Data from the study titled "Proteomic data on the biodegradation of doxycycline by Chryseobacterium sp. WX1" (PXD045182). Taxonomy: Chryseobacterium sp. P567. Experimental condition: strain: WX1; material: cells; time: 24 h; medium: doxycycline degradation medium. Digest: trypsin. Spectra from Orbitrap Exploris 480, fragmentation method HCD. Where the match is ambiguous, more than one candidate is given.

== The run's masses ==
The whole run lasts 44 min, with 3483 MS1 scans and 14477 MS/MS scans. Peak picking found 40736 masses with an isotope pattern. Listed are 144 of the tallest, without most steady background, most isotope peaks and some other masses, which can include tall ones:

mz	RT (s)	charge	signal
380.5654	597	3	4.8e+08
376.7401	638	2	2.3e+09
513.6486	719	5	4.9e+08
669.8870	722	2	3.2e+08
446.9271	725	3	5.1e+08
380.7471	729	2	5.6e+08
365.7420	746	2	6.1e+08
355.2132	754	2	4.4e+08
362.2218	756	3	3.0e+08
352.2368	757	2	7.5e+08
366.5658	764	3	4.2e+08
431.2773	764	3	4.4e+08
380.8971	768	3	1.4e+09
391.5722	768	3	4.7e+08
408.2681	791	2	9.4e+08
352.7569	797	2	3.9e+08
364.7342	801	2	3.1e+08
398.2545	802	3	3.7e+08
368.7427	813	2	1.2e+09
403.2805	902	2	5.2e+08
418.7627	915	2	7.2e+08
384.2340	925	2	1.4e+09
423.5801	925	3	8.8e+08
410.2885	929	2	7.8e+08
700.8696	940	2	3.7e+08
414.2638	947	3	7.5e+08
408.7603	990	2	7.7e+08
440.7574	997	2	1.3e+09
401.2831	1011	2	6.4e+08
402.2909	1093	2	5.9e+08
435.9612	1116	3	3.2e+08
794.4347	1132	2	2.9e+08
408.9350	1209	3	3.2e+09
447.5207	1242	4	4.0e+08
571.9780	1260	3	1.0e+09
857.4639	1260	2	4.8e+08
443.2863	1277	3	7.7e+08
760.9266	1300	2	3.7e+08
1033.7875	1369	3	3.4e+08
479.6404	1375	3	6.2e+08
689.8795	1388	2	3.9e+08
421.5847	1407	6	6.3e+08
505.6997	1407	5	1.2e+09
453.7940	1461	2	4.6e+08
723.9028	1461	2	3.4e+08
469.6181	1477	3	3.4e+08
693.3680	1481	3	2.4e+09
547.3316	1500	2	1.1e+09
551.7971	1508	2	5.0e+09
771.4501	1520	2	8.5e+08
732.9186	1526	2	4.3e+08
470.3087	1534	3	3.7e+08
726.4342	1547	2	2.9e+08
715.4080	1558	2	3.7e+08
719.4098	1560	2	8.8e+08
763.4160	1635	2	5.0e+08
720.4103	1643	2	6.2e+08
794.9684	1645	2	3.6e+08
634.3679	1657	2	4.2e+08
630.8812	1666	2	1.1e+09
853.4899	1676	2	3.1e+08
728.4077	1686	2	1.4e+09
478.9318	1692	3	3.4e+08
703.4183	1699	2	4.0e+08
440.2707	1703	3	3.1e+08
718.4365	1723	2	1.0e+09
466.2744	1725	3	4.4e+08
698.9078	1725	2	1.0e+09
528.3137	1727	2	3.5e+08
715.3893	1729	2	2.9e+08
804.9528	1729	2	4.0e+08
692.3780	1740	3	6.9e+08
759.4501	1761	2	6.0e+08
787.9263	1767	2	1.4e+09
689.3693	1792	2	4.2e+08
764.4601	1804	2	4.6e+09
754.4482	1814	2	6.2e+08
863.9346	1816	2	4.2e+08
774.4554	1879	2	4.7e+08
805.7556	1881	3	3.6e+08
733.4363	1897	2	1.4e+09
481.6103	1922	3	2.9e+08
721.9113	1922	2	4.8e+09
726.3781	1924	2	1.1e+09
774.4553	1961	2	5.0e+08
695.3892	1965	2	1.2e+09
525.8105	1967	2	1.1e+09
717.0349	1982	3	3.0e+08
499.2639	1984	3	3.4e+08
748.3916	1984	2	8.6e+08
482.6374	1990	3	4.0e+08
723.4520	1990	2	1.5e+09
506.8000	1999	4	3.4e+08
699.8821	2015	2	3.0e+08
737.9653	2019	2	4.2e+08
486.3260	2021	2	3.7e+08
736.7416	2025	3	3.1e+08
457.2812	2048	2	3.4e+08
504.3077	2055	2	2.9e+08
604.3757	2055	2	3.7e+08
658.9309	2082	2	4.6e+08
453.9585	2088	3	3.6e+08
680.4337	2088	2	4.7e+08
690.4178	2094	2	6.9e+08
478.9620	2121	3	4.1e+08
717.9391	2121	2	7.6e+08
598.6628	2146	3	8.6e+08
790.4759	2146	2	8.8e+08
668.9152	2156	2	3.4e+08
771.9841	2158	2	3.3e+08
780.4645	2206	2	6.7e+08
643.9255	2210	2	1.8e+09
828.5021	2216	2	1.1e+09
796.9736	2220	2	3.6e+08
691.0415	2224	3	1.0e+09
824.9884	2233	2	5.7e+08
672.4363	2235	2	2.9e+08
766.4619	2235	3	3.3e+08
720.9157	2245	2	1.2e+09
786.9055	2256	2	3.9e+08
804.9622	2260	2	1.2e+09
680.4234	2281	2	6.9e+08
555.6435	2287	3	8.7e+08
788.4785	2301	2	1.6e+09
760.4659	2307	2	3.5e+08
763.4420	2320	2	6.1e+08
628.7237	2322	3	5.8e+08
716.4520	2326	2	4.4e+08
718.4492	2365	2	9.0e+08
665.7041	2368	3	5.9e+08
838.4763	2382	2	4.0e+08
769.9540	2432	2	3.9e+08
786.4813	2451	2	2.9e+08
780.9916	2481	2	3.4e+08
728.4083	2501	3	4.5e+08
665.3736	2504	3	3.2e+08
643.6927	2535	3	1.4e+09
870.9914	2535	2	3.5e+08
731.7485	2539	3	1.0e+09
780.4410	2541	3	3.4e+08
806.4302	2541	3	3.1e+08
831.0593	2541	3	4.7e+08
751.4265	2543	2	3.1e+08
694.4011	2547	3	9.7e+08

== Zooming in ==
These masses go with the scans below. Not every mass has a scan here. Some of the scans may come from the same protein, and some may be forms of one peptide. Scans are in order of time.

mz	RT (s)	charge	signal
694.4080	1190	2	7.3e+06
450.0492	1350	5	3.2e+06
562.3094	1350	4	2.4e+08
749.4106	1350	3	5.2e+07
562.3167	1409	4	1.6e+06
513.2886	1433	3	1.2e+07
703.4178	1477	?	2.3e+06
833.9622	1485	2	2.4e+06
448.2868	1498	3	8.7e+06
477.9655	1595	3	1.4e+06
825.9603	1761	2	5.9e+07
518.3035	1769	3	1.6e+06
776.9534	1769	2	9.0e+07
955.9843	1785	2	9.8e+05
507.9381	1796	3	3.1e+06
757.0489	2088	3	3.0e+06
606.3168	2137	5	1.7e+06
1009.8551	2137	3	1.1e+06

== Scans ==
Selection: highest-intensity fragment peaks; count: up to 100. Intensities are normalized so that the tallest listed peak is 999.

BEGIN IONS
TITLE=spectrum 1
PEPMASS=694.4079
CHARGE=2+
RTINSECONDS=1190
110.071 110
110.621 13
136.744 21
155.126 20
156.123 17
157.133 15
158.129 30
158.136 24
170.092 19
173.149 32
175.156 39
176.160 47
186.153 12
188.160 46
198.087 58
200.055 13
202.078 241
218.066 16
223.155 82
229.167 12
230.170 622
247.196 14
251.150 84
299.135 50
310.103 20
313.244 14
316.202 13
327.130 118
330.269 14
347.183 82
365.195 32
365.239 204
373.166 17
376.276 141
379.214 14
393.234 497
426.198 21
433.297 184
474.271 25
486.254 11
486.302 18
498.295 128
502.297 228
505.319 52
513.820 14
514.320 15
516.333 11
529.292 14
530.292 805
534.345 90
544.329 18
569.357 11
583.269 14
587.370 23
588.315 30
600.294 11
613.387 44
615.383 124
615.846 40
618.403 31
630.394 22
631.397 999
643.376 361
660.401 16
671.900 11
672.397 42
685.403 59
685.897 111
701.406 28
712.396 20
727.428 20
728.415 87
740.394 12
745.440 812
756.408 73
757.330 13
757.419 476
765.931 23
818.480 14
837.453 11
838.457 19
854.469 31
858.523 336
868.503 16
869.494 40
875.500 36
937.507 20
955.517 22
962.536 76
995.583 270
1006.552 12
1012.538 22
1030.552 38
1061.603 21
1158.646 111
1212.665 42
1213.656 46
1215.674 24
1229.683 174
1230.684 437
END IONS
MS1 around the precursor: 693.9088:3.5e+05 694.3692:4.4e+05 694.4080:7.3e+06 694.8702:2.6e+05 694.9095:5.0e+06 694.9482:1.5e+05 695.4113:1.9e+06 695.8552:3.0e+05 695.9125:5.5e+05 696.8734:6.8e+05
Proposed peptide: [TMT6plex]-YHINPTGK[TMT6plex]
Estimated confidence: almost certain
Annotated peaks:
m/z 110.071: imm. H
m/z 223.155: int HI-CO
m/z 230.170: whole tag
m/z 251.150: int HI
m/z 316.202: y4²⁺
m/z 365.195: int HIN
m/z 365.239: a1
m/z 376.276: y1
m/z 379.214: b4²⁺
m/z 393.234: b1
m/z 433.297: y2
m/z 498.295: y7²⁺
m/z 502.297: a2
m/z 516.333: y3-H2O
m/z 530.292: b2
m/z 534.345: y3
m/z 613.387: y4-H2O
m/z 615.383: a3
m/z 631.397: y4
m/z 643.376: b3
m/z 685.403: p-H2O²⁺
m/z 685.897: p-NH3²⁺
m/z 727.428: y5-H2O
m/z 728.415: y5-NH3
m/z 740.394: b4-NH3
m/z 745.440: y5
m/z 757.419: b4
m/z 837.453: b5-NH3
m/z 854.469: b5
m/z 858.523: y6
m/z 937.507: b6-H2O
m/z 955.517: b6
m/z 995.583: y7
m/z 1012.538: b7

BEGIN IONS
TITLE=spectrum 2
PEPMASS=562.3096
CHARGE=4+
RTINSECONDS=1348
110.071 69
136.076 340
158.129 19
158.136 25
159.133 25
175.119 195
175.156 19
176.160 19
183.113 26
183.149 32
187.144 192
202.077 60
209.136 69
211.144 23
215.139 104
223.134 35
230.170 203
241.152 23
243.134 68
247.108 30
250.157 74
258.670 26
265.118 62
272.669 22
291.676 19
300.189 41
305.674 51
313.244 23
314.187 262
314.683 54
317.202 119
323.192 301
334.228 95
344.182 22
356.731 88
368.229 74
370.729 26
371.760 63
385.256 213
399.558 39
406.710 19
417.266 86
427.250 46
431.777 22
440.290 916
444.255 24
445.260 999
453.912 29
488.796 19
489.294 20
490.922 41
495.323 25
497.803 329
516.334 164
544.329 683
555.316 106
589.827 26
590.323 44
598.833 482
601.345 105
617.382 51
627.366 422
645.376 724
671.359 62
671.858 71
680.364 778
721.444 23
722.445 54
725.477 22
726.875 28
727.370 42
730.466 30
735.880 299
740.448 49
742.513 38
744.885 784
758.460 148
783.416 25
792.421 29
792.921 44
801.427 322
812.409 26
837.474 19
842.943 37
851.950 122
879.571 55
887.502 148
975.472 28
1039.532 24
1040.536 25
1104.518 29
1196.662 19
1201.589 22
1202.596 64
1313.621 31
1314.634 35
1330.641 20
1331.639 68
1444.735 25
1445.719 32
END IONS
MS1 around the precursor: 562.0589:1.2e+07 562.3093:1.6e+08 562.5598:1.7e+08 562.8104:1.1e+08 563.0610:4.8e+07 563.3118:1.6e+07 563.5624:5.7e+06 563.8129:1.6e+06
Proposed peptide: [TMT6plex]-SQVTIEYSDDHK[TMT6plex]PIR
Estimated confidence: almost certain
Annotated peaks:
m/z 110.071: imm. H
m/z 136.076: imm. Y
m/z 175.119: y1
m/z 183.149: int PI-CO
m/z 187.144: int TI-CO
m/z 211.144: int PI
m/z 215.139: int TI
m/z 230.170: whole tag
m/z 243.134: int IE
m/z 317.202: b1
m/z 344.182: int TIE
m/z 368.229: y3-NH3
m/z 371.760: y4²⁺
m/z 385.256: y3
m/z 399.558: y8³⁺
m/z 417.266: a2
m/z 427.250: b2-H2O
m/z 431.777: y5-NH3²⁺
m/z 440.290: y5²⁺
m/z 445.260: b2
m/z 453.912: y9³⁺
m/z 488.796: y6-H2O²⁺
m/z 489.294: y6-NH3²⁺
m/z 495.323: int HK[TMT6plex]
m/z 497.803: y6²⁺
m/z 516.334: a3
m/z 544.329: b3
m/z 555.316: y7²⁺
m/z 589.827: y8-H2O²⁺
m/z 590.323: y8-NH3²⁺
m/z 598.833: y8²⁺
m/z 617.382: a4
m/z 627.366: b4-H2O
m/z 645.376: b4
m/z 671.359: y9-H2O²⁺
m/z 671.858: y9-H2O²⁺ isotope
m/z 680.364: y9²⁺
m/z 730.466: a5
m/z 735.880: y10-H2O²⁺
m/z 740.448: b5-H2O
m/z 742.513: y4
m/z 744.885: y10²⁺
m/z 758.460: b5
m/z 792.421: y11-H2O²⁺
m/z 792.921: y11-NH3²⁺
m/z 801.427: y11²⁺
m/z 842.943: y12-H2O²⁺
m/z 851.950: y12²⁺
m/z 879.571: y5
m/z 887.502: b6
m/z 1196.662: y8

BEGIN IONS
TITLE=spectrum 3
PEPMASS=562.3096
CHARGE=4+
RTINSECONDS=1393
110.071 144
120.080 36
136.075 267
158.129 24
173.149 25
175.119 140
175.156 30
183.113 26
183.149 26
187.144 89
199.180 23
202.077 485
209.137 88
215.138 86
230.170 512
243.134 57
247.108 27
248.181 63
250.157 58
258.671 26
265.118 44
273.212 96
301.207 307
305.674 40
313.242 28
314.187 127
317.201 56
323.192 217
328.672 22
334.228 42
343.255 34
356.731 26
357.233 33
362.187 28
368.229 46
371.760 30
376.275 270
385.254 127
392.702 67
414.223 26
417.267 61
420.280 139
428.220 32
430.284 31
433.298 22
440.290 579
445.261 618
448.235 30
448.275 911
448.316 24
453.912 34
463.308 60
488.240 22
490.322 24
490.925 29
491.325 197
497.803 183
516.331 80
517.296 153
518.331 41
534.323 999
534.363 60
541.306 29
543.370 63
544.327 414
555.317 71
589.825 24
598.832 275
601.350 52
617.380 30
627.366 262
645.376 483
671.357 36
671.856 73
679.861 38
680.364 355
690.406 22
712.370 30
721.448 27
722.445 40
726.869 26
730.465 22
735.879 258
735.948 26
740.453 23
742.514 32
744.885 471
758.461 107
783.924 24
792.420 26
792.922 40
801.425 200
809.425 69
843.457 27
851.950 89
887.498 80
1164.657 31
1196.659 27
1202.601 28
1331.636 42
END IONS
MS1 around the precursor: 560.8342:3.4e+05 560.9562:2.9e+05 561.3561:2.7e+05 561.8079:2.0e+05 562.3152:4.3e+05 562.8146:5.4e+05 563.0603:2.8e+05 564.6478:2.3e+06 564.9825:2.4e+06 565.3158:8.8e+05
Same precursor as scan 2. The peaks in common include that scan's y7²⁺, y8, y8²⁺, y9²⁺, y9³⁺, y10²⁺, y11²⁺ and y12²⁺.
Proposed peptide: [TMT6plex]-SQVTIEYSDDHK[TMT6plex]PIR
Estimated confidence: almost certain
Annotated peaks:
m/z 110.071: imm. H
m/z 136.075: imm. Y
m/z 175.119: y1
m/z 187.144: int TI-CO
m/z 215.138: int TI
m/z 230.170: whole tag
m/z 243.134: int IE
m/z 317.201: b1
m/z 368.229: y3-NH3
m/z 371.760: y4²⁺
m/z 385.254: y3
m/z 417.267: a2
m/z 440.290: y5²⁺
m/z 445.261: b2
m/z 453.912: y9³⁺
m/z 497.803: y6²⁺
m/z 516.331: a3
m/z 544.327: b3
m/z 555.317: y7²⁺
m/z 589.825: y8-H2O²⁺
m/z 598.832: y8²⁺
m/z 617.380: a4
m/z 627.366: b4-H2O
m/z 645.376: b4
m/z 671.357: y9-H2O²⁺
m/z 671.856: y9-NH3²⁺
m/z 680.364: y9²⁺
m/z 730.465: a5
m/z 735.879: y10-H2O²⁺
m/z 740.453: b5-H2O
m/z 742.514: y4
m/z 744.885: y10²⁺
m/z 758.461: b5
m/z 792.420: y11-H2O²⁺
m/z 792.922: y11-H2O²⁺ isotope
m/z 801.425: y11²⁺
m/z 851.950: y12²⁺
m/z 887.498: b6
m/z 1196.659: y8

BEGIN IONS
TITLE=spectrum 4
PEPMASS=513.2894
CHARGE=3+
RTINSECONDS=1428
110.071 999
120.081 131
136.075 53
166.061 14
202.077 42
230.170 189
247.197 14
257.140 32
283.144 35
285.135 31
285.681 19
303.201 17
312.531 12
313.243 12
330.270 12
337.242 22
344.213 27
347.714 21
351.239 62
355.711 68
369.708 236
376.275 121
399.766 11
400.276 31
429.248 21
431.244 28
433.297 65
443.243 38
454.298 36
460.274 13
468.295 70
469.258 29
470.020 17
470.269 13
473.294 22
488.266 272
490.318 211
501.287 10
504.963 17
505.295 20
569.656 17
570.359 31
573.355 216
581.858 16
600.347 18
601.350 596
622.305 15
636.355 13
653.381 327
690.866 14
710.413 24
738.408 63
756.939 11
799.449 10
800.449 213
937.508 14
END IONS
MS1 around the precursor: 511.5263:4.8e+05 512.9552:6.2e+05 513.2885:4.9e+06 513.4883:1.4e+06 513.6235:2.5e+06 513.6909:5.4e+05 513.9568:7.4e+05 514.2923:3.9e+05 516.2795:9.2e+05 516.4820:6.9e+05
Proposed peptide: [TMT6plex]-NSGIHFYNK[TMT6plex]
Estimated confidence: almost certain
Annotated peaks:
m/z 110.071: imm. H
m/z 120.081: imm. F
m/z 136.075: imm. Y
m/z 230.170: whole tag
m/z 257.140: int HF-CO
m/z 285.135: int HF
m/z 344.213: b1
m/z 369.708: b5²⁺
m/z 376.275: y1
m/z 431.244: b2
m/z 443.243: b6²⁺
m/z 460.274: a3
m/z 469.258: y5²⁺
m/z 473.294: y2-NH3
m/z 488.266: b3
m/z 490.318: y2
m/z 573.355: a4
m/z 601.350: b4
m/z 636.355: y3-NH3
m/z 653.381: y3
m/z 710.413: a5
m/z 738.408: b5
m/z 800.449: y4
m/z 937.508: y5

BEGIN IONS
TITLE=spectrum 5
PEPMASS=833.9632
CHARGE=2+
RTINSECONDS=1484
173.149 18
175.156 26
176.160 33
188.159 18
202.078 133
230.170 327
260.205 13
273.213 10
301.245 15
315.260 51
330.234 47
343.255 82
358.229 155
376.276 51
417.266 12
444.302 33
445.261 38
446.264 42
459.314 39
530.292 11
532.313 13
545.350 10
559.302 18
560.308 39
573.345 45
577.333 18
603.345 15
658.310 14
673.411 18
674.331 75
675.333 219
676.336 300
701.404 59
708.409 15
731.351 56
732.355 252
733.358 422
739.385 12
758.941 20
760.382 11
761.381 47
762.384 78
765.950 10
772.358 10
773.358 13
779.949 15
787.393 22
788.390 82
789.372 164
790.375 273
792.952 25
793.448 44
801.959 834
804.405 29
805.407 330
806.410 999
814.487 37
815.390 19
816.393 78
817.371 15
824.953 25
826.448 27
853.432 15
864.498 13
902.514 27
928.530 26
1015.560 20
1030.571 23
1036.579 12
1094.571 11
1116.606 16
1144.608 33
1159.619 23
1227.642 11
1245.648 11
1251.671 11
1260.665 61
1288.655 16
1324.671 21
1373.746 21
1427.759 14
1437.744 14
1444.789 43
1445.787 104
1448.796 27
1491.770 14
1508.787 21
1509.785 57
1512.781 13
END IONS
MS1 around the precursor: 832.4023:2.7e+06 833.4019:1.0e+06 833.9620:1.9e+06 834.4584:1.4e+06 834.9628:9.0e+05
Proposed peptide: [TMT6plex]-ITEQLNSEM[Oxidation]K[TMT6plex]
Estimated confidence: highly likely
Annotated peaks:
m/z 230.170: whole tag
m/z 315.260: a1
m/z 343.255: b1
m/z 376.276: y1
m/z 444.302: b2
m/z 459.314: y2-CH4SO
m/z 545.350: a3
m/z 573.345: b3
m/z 673.411: a4
m/z 701.404: b4
m/z 739.385: y4
m/z 801.959: p-CH4SO²⁺
m/z 814.487: b5
m/z 824.953: p-H2O²⁺
m/z 853.432: y5
m/z 902.514: y6-CH4SO
m/z 928.530: b6
m/z 1015.560: b7
m/z 1030.571: y7-CH4SO
m/z 1094.571: y7
m/z 1116.606: a8
m/z 1144.608: b8
m/z 1159.619: y8-CH4SO
m/z 1227.642: b9-CH4SO
m/z 1260.665: y9-CH4SO
m/z 1324.671: y9

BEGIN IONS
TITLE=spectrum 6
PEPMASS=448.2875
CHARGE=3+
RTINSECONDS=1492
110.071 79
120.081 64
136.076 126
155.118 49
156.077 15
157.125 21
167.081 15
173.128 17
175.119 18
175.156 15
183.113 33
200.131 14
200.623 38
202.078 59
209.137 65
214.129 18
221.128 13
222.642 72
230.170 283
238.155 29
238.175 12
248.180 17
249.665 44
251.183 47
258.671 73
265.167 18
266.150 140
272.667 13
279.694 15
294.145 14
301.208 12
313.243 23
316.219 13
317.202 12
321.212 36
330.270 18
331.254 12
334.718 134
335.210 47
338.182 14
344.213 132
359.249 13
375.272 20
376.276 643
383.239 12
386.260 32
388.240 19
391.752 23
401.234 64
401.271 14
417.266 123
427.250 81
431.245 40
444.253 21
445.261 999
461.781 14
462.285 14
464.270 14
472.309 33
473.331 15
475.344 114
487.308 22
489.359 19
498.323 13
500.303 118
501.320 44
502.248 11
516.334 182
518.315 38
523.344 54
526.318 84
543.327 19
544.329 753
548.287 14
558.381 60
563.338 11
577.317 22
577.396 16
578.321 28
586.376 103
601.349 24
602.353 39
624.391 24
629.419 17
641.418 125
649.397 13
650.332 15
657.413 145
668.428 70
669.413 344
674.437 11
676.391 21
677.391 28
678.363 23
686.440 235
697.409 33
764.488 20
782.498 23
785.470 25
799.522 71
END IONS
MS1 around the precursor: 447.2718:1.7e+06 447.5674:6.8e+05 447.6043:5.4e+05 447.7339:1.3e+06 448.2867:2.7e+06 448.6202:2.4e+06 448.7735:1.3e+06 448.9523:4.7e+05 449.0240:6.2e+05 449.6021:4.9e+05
Proposed peptide: [TMT6plex]-NTVIQT[Dehydrated]VK[TMT6plex]
Estimated confidence: highly likely
Annotated peaks:
m/z 155.118: int T[Dehydrated]V-CO
m/z 183.113: int T[Dehydrated]V
m/z 230.170: whole tag
m/z 238.175: y2²⁺
m/z 279.694: y3²⁺
m/z 316.219: a1
m/z 334.718: y4-H2O²⁺
m/z 335.210: y4-NH3²⁺
m/z 344.213: b1
m/z 359.249: y1-NH3
m/z 376.276: y1
m/z 391.752: y5-NH3²⁺
m/z 417.266: a2
m/z 427.250: b2-H2O
m/z 445.261: b2
m/z 475.344: y2
m/z 516.334: a3
m/z 526.318: b3-H2O
m/z 544.329: b3
m/z 558.381: y3
m/z 629.419: a4
m/z 657.413: b4
m/z 668.428: y4-H2O
m/z 669.413: y4-NH3
m/z 686.440: y4
m/z 782.498: y5-NH3
m/z 785.470: b5
m/z 799.522: y5

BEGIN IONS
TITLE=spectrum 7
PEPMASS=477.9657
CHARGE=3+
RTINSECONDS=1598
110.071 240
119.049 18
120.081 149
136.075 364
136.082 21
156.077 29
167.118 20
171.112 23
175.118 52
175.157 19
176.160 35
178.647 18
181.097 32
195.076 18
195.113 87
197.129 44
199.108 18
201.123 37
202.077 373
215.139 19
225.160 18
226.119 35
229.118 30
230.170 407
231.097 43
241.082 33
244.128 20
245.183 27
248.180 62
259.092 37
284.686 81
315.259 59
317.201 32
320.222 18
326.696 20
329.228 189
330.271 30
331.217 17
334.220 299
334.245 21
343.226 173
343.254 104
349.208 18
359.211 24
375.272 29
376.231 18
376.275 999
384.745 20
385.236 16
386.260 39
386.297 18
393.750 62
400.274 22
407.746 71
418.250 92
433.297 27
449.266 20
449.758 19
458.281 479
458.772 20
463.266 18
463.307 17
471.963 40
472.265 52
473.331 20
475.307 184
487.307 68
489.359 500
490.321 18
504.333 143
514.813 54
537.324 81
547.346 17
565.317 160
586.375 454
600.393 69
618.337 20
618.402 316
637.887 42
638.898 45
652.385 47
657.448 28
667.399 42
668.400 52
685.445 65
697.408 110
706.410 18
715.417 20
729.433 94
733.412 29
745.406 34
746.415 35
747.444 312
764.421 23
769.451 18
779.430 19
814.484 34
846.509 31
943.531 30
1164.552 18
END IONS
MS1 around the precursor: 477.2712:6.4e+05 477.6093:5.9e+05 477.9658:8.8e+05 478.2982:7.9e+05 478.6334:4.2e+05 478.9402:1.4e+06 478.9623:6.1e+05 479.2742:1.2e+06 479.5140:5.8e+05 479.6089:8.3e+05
Proposed peptide: LDK[TMT6plex]VEEIK[TMT6plex]
Estimated confidence: almost certain
Annotated peaks:
m/z 201.123: a2
m/z 229.118: b2
m/z 230.170: whole tag
m/z 231.097: int EE-CO
m/z 241.082: int EE-H2O
m/z 245.183: y2²⁺
m/z 259.092: int EE
m/z 284.686: b3-H2O²⁺
m/z 334.220: b4-H2O²⁺
m/z 343.226: b4²⁺
m/z 376.275: y1
m/z 407.746: b5²⁺
m/z 463.266: b6-H2O²⁺
m/z 471.963: p-H2O³⁺
m/z 472.265: b6²⁺
m/z 489.359: y2
m/z 586.375: b3
m/z 600.393: y3-H2O
m/z 618.402: y3
m/z 657.448: a4
m/z 685.445: b4
m/z 715.417: int K[TMT6plex]VEE
m/z 729.433: y4-H2O
m/z 747.444: y4
m/z 814.484: b5
m/z 846.509: y5
m/z 943.531: b6

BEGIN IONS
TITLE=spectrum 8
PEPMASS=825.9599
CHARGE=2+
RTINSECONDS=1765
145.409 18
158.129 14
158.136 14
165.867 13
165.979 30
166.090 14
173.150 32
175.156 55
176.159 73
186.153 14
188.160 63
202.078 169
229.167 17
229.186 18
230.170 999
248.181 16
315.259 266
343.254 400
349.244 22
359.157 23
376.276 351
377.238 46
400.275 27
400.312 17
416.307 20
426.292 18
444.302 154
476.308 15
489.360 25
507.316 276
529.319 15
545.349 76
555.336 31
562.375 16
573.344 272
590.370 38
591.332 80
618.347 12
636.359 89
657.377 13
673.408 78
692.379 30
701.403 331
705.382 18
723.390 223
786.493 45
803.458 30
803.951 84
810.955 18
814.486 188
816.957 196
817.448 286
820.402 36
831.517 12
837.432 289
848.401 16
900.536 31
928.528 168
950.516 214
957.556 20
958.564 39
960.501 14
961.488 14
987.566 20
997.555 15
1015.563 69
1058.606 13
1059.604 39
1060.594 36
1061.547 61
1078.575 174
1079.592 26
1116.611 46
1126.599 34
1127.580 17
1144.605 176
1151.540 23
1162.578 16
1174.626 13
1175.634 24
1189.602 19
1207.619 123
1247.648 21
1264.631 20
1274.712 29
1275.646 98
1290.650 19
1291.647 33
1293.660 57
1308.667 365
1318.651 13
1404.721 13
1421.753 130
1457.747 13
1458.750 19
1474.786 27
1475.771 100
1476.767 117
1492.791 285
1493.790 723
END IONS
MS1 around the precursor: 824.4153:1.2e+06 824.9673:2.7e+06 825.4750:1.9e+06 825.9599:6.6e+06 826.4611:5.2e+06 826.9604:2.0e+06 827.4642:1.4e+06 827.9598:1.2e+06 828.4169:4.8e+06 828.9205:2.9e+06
Compared with scan 5, the neutral mass is about 16.01 Da lighter. Recurring here: that scan's b2, b3, b4, b5, b6, b7, b8 and y1. Moved by the same mass: that scan's y4 to 723.390, y5 to 837.432, y7 to 1078.575, y9 to 1308.667.
Proposed peptide: [TMT6plex]-ITEQLNSEMK[TMT6plex]
Estimated confidence: almost certain
Annotated peaks:
m/z 230.170: whole tag
m/z 315.259: a1
m/z 343.254: b1
m/z 359.157: int TEQ
m/z 376.276: y1
m/z 416.307: a2
m/z 426.292: b2-H2O
m/z 444.302: b2
m/z 507.316: y2
m/z 545.349: a3
m/z 555.336: b3-H2O
m/z 573.344: b3
m/z 618.347: y3-H2O
m/z 636.359: y3
m/z 673.408: a4
m/z 701.403: b4
m/z 705.382: y4-H2O
m/z 723.390: y4
m/z 786.493: a5
m/z 814.486: b5
m/z 816.957: p-H2O²⁺
m/z 817.448: p-NH3²⁺
m/z 820.402: y5-NH3
m/z 837.432: y5
m/z 900.536: a6
m/z 928.528: b6
m/z 950.516: y6
m/z 987.566: a7
m/z 997.555: b7-H2O
m/z 1015.563: b7
m/z 1061.547: y7-NH3
m/z 1078.575: y7
m/z 1116.611: a8
m/z 1126.599: b8-H2O
m/z 1127.580: b8-NH3
m/z 1144.605: b8
m/z 1189.602: y8-H2O
m/z 1207.619: y8
m/z 1247.648: a9
m/z 1275.646: b9
m/z 1290.650: y9-H2O
m/z 1291.647: y9-NH3
m/z 1308.667: y9

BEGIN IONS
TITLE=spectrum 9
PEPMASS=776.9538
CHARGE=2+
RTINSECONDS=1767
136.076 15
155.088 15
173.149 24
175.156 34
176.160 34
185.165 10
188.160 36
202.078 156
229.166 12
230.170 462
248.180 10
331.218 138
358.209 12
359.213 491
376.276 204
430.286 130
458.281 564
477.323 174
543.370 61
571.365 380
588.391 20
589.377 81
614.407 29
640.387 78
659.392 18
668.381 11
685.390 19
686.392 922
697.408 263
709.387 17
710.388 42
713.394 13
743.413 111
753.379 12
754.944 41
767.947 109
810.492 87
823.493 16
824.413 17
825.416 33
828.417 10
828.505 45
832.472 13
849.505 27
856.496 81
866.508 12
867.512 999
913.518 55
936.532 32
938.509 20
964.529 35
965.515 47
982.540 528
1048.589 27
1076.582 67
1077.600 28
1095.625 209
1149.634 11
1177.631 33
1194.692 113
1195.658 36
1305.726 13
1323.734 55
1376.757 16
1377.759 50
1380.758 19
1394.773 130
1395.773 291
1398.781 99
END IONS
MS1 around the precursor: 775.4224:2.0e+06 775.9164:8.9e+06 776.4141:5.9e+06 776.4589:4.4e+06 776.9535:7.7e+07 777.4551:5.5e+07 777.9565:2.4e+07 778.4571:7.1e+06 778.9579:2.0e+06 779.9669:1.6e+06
Proposed peptide: [TMT6plex]-EVIN[Deamidated]GIGYTK[TMT6plex]
Estimated confidence: almost certain
Annotated peaks:
m/z 136.076: imm. Y
m/z 230.170: whole tag
m/z 331.218: a1
m/z 359.213: b1
m/z 376.276: y1
m/z 430.286: a2
m/z 458.281: b2
m/z 477.323: y2
m/z 543.370: a3
m/z 571.365: b3
m/z 640.387: y3
m/z 668.381: b4-H2O
m/z 686.392: b4
m/z 697.408: y4
m/z 743.413: b5
m/z 767.947: p-H2O²⁺
m/z 810.492: y5
m/z 828.505: a6
m/z 849.505: y6-H2O
m/z 856.496: b6
m/z 867.512: y6
m/z 913.518: b7
m/z 964.529: y7-H2O
m/z 965.515: y7-NH3
m/z 982.540: y7
m/z 1048.589: a8
m/z 1076.582: b8
m/z 1095.625: y8
m/z 1149.634: a9
m/z 1177.631: b9
m/z 1194.692: y9

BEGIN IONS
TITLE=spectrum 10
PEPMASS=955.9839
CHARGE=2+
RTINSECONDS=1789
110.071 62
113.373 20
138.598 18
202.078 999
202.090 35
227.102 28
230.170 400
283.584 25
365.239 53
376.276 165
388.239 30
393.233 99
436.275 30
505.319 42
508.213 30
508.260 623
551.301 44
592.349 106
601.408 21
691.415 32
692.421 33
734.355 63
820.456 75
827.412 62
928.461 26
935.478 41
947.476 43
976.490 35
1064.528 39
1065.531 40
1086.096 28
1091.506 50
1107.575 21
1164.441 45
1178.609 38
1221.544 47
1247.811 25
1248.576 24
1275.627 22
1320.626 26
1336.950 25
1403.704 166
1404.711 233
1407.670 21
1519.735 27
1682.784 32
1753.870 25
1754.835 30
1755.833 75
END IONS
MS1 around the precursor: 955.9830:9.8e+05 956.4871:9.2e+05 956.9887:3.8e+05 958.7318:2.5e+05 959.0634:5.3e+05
Proposed peptide: [TMT6plex]-YN[Deamidated]PELEDEVSEK[TMT6plex]
Estimated confidence: almost certain
Annotated peaks:
m/z 230.170: whole tag
m/z 365.239: a1
m/z 376.276: y1
m/z 393.233: b1
m/z 505.319: y2
m/z 508.260: b2
m/z 592.349: y3
m/z 691.415: y4
m/z 734.355: b4
m/z 820.456: y5
m/z 935.478: y6
m/z 947.476: p-NH3²⁺
m/z 976.490: b6
m/z 1064.528: y7
m/z 1065.531: y7 isotope
m/z 1091.506: b7
m/z 1403.704: y10
m/z 1404.711: y10 isotope

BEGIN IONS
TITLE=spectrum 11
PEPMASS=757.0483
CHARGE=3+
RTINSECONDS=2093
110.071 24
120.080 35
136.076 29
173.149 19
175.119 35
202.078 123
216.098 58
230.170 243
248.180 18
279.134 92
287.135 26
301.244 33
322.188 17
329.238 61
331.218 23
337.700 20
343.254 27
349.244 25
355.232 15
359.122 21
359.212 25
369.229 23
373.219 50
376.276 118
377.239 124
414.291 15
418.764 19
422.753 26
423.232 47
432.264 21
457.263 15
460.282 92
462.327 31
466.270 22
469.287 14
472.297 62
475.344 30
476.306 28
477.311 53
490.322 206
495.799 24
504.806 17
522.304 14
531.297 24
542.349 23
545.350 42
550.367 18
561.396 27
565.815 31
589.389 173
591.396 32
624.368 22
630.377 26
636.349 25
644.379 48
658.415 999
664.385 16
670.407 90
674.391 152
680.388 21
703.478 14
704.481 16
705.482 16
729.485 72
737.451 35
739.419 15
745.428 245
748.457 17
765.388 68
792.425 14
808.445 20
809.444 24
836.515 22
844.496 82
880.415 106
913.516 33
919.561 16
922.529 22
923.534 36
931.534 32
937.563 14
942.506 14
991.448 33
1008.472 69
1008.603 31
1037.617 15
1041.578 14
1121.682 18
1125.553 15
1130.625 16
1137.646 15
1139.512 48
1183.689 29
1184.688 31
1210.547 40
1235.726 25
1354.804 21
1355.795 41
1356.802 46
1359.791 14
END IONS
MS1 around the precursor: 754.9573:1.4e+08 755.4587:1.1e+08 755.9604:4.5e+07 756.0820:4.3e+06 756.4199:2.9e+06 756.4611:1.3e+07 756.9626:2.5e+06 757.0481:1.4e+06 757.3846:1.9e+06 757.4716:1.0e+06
Proposed peptide: [TMT6plex]-TTIEAVSQAMQN[Deamidated]ENVTFR
Estimated confidence: almost certain
Annotated peaks:
m/z 120.080: imm. F
m/z 175.119: y1
m/z 230.170: whole tag
m/z 287.135: int SQA
m/z 322.188: y2
m/z 331.218: b1
m/z 423.232: y3
m/z 432.264: b2
m/z 522.304: y4
m/z 545.350: b3
m/z 636.349: y5
m/z 674.391: b4
m/z 745.428: b5
m/z 765.388: y6
m/z 844.496: b6
m/z 880.415: y7
m/z 913.516: b7-H2O
m/z 931.534: b7
m/z 991.448: y8-NH3
m/z 1008.472: y8
m/z 1041.578: b8-H2O
m/z 1130.625: b9
m/z 1139.512: y9
m/z 1210.547: y10

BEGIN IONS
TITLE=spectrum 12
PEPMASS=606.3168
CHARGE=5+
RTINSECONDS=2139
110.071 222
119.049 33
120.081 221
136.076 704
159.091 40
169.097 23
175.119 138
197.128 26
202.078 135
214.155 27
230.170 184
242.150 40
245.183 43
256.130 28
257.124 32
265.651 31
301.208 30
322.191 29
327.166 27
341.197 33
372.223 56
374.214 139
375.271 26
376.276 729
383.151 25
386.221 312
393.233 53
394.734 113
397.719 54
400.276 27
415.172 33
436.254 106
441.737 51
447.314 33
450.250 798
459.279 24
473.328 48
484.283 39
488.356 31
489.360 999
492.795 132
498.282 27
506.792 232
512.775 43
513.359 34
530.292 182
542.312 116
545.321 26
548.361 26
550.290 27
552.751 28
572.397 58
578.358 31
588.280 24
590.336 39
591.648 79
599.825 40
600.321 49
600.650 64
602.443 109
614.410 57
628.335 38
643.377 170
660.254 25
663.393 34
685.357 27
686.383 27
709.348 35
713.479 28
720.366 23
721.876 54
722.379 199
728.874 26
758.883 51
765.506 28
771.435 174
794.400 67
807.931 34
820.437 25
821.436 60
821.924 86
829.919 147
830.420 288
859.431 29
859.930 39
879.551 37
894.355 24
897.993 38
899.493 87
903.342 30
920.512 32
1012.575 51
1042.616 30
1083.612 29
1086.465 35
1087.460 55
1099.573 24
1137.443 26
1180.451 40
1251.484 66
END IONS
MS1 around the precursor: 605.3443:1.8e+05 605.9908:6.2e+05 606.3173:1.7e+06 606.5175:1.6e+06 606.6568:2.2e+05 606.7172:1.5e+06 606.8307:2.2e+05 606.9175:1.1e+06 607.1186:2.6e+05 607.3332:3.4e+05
Proposed peptide: [TMT6plex]-YHLQQIAN[Deamidated]GNSFNMHYNYLLK[TMT6plex]
Estimated confidence: almost certain
Annotated peaks:
m/z 110.071: imm. H
m/z 120.081: imm. F
m/z 136.076: imm. Y
m/z 214.155: int LQ-CO
m/z 230.170: whole tag
m/z 242.150: int LQ
m/z 245.183: y2²⁺
m/z 257.124: int QQ
m/z 265.651: b2²⁺
m/z 322.191: b3²⁺
m/z 376.276: y1
m/z 383.151: int NMH
m/z 386.221: b4²⁺
m/z 393.233: b1
m/z 415.172: int HYN
m/z 441.737: b5-NH3²⁺
m/z 450.250: b5²⁺
m/z 489.360: y2
m/z 498.282: b6-NH3²⁺
m/z 506.792: b6²⁺
m/z 530.292: b2
m/z 542.312: b7²⁺
m/z 590.336: y7²⁺
m/z 599.825: b8²⁺
m/z 602.443: y3
m/z 628.335: b9²⁺
m/z 643.377: b3
m/z 685.357: b10²⁺
m/z 720.366: b11-NH3²⁺
m/z 728.874: b11²⁺
m/z 765.506: y4
m/z 771.435: b4
m/z 859.431: b13²⁺
m/z 859.930: b13²⁺ isotope
m/z 879.551: y5
m/z 899.493: b5
m/z 1012.575: b6
m/z 1042.616: y6
m/z 1083.612: b7

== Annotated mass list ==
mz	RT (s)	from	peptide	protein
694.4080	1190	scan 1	[TMT6plex]-YHINPTGK[TMT6plex]	metK
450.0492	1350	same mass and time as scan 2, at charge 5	[TMT6plex]-SQVTIEYSDDHK[TMT6plex]PIR	metK
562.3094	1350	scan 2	[TMT6plex]-SQVTIEYSDDHK[TMT6plex]PIR	metK
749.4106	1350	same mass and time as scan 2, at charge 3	[TMT6plex]-SQVTIEYSDDHK[TMT6plex]PIR	metK
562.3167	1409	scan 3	[TMT6plex]-SQVTIEYSDDHK[TMT6plex]PIR	metK
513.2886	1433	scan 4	[TMT6plex]-NSGIHFYNK[TMT6plex]	PKD domain-containing protein (A0A411DN53)
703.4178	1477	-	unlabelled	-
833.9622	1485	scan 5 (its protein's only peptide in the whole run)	[TMT6plex]-ITEQLNSEM[Oxidation]K[TMT6plex]	UPF0246 protein AOB46_00025 (A0A0N0ZXS6) (rests on one peptide)
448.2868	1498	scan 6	[TMT6plex]-NTVIQT[Dehydrated]VK[TMT6plex]	PKD domain-containing protein (A0A411DN53)
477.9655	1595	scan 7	LDK[TMT6plex]VEEIK[TMT6plex]	metK
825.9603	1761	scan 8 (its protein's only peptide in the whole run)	[TMT6plex]-ITEQLNSEMK[TMT6plex]	UPF0246 protein AOB46_00025 (A0A0N0ZXS6) (rests on one peptide)
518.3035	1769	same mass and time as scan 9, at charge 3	[TMT6plex]-EVIN[Deamidated]GIGYTK[TMT6plex]	metK
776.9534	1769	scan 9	[TMT6plex]-EVIN[Deamidated]GIGYTK[TMT6plex]	metK
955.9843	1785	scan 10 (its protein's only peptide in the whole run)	[TMT6plex]-YN[Deamidated]PELEDEVSEK[TMT6plex]	TfoX family protein (A0A411DQQ4) (rests on one peptide)
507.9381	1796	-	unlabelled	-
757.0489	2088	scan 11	[TMT6plex]-TTIEAVSQAMQN[Deamidated]ENVTFR	PKD domain-containing protein (A0A411DN53)
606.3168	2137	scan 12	[TMT6plex]-YHLQQIAN[Deamidated]GNSFNMHYNYLLK[TMT6plex]	PKD domain-containing protein (A0A411DN53)
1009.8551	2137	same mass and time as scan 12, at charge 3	[TMT6plex]-YHLQQIAN[Deamidated]GNSFNMHYNYLLK[TMT6plex]	PKD domain-containing protein (A0A411DN53)

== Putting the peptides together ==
- Scans 1, 2, 3, 7 and 9: 4 peptides of S-adenosylmethionine synthase (metK, A0A411DNV9, Chryseobacterium indologenes). These scans cover residues 70-79, 175-189, 242-249 and 414-421 of its 426 residues.
- Scans 4, 6, 11 and 12: 4 peptides of PKD domain-containing protein (EU348_11675, A0A411DN53, Chryseobacterium indologenes). These scans cover residues 80-88, 126-143, 224-244 and 277-284 of its 303 residues.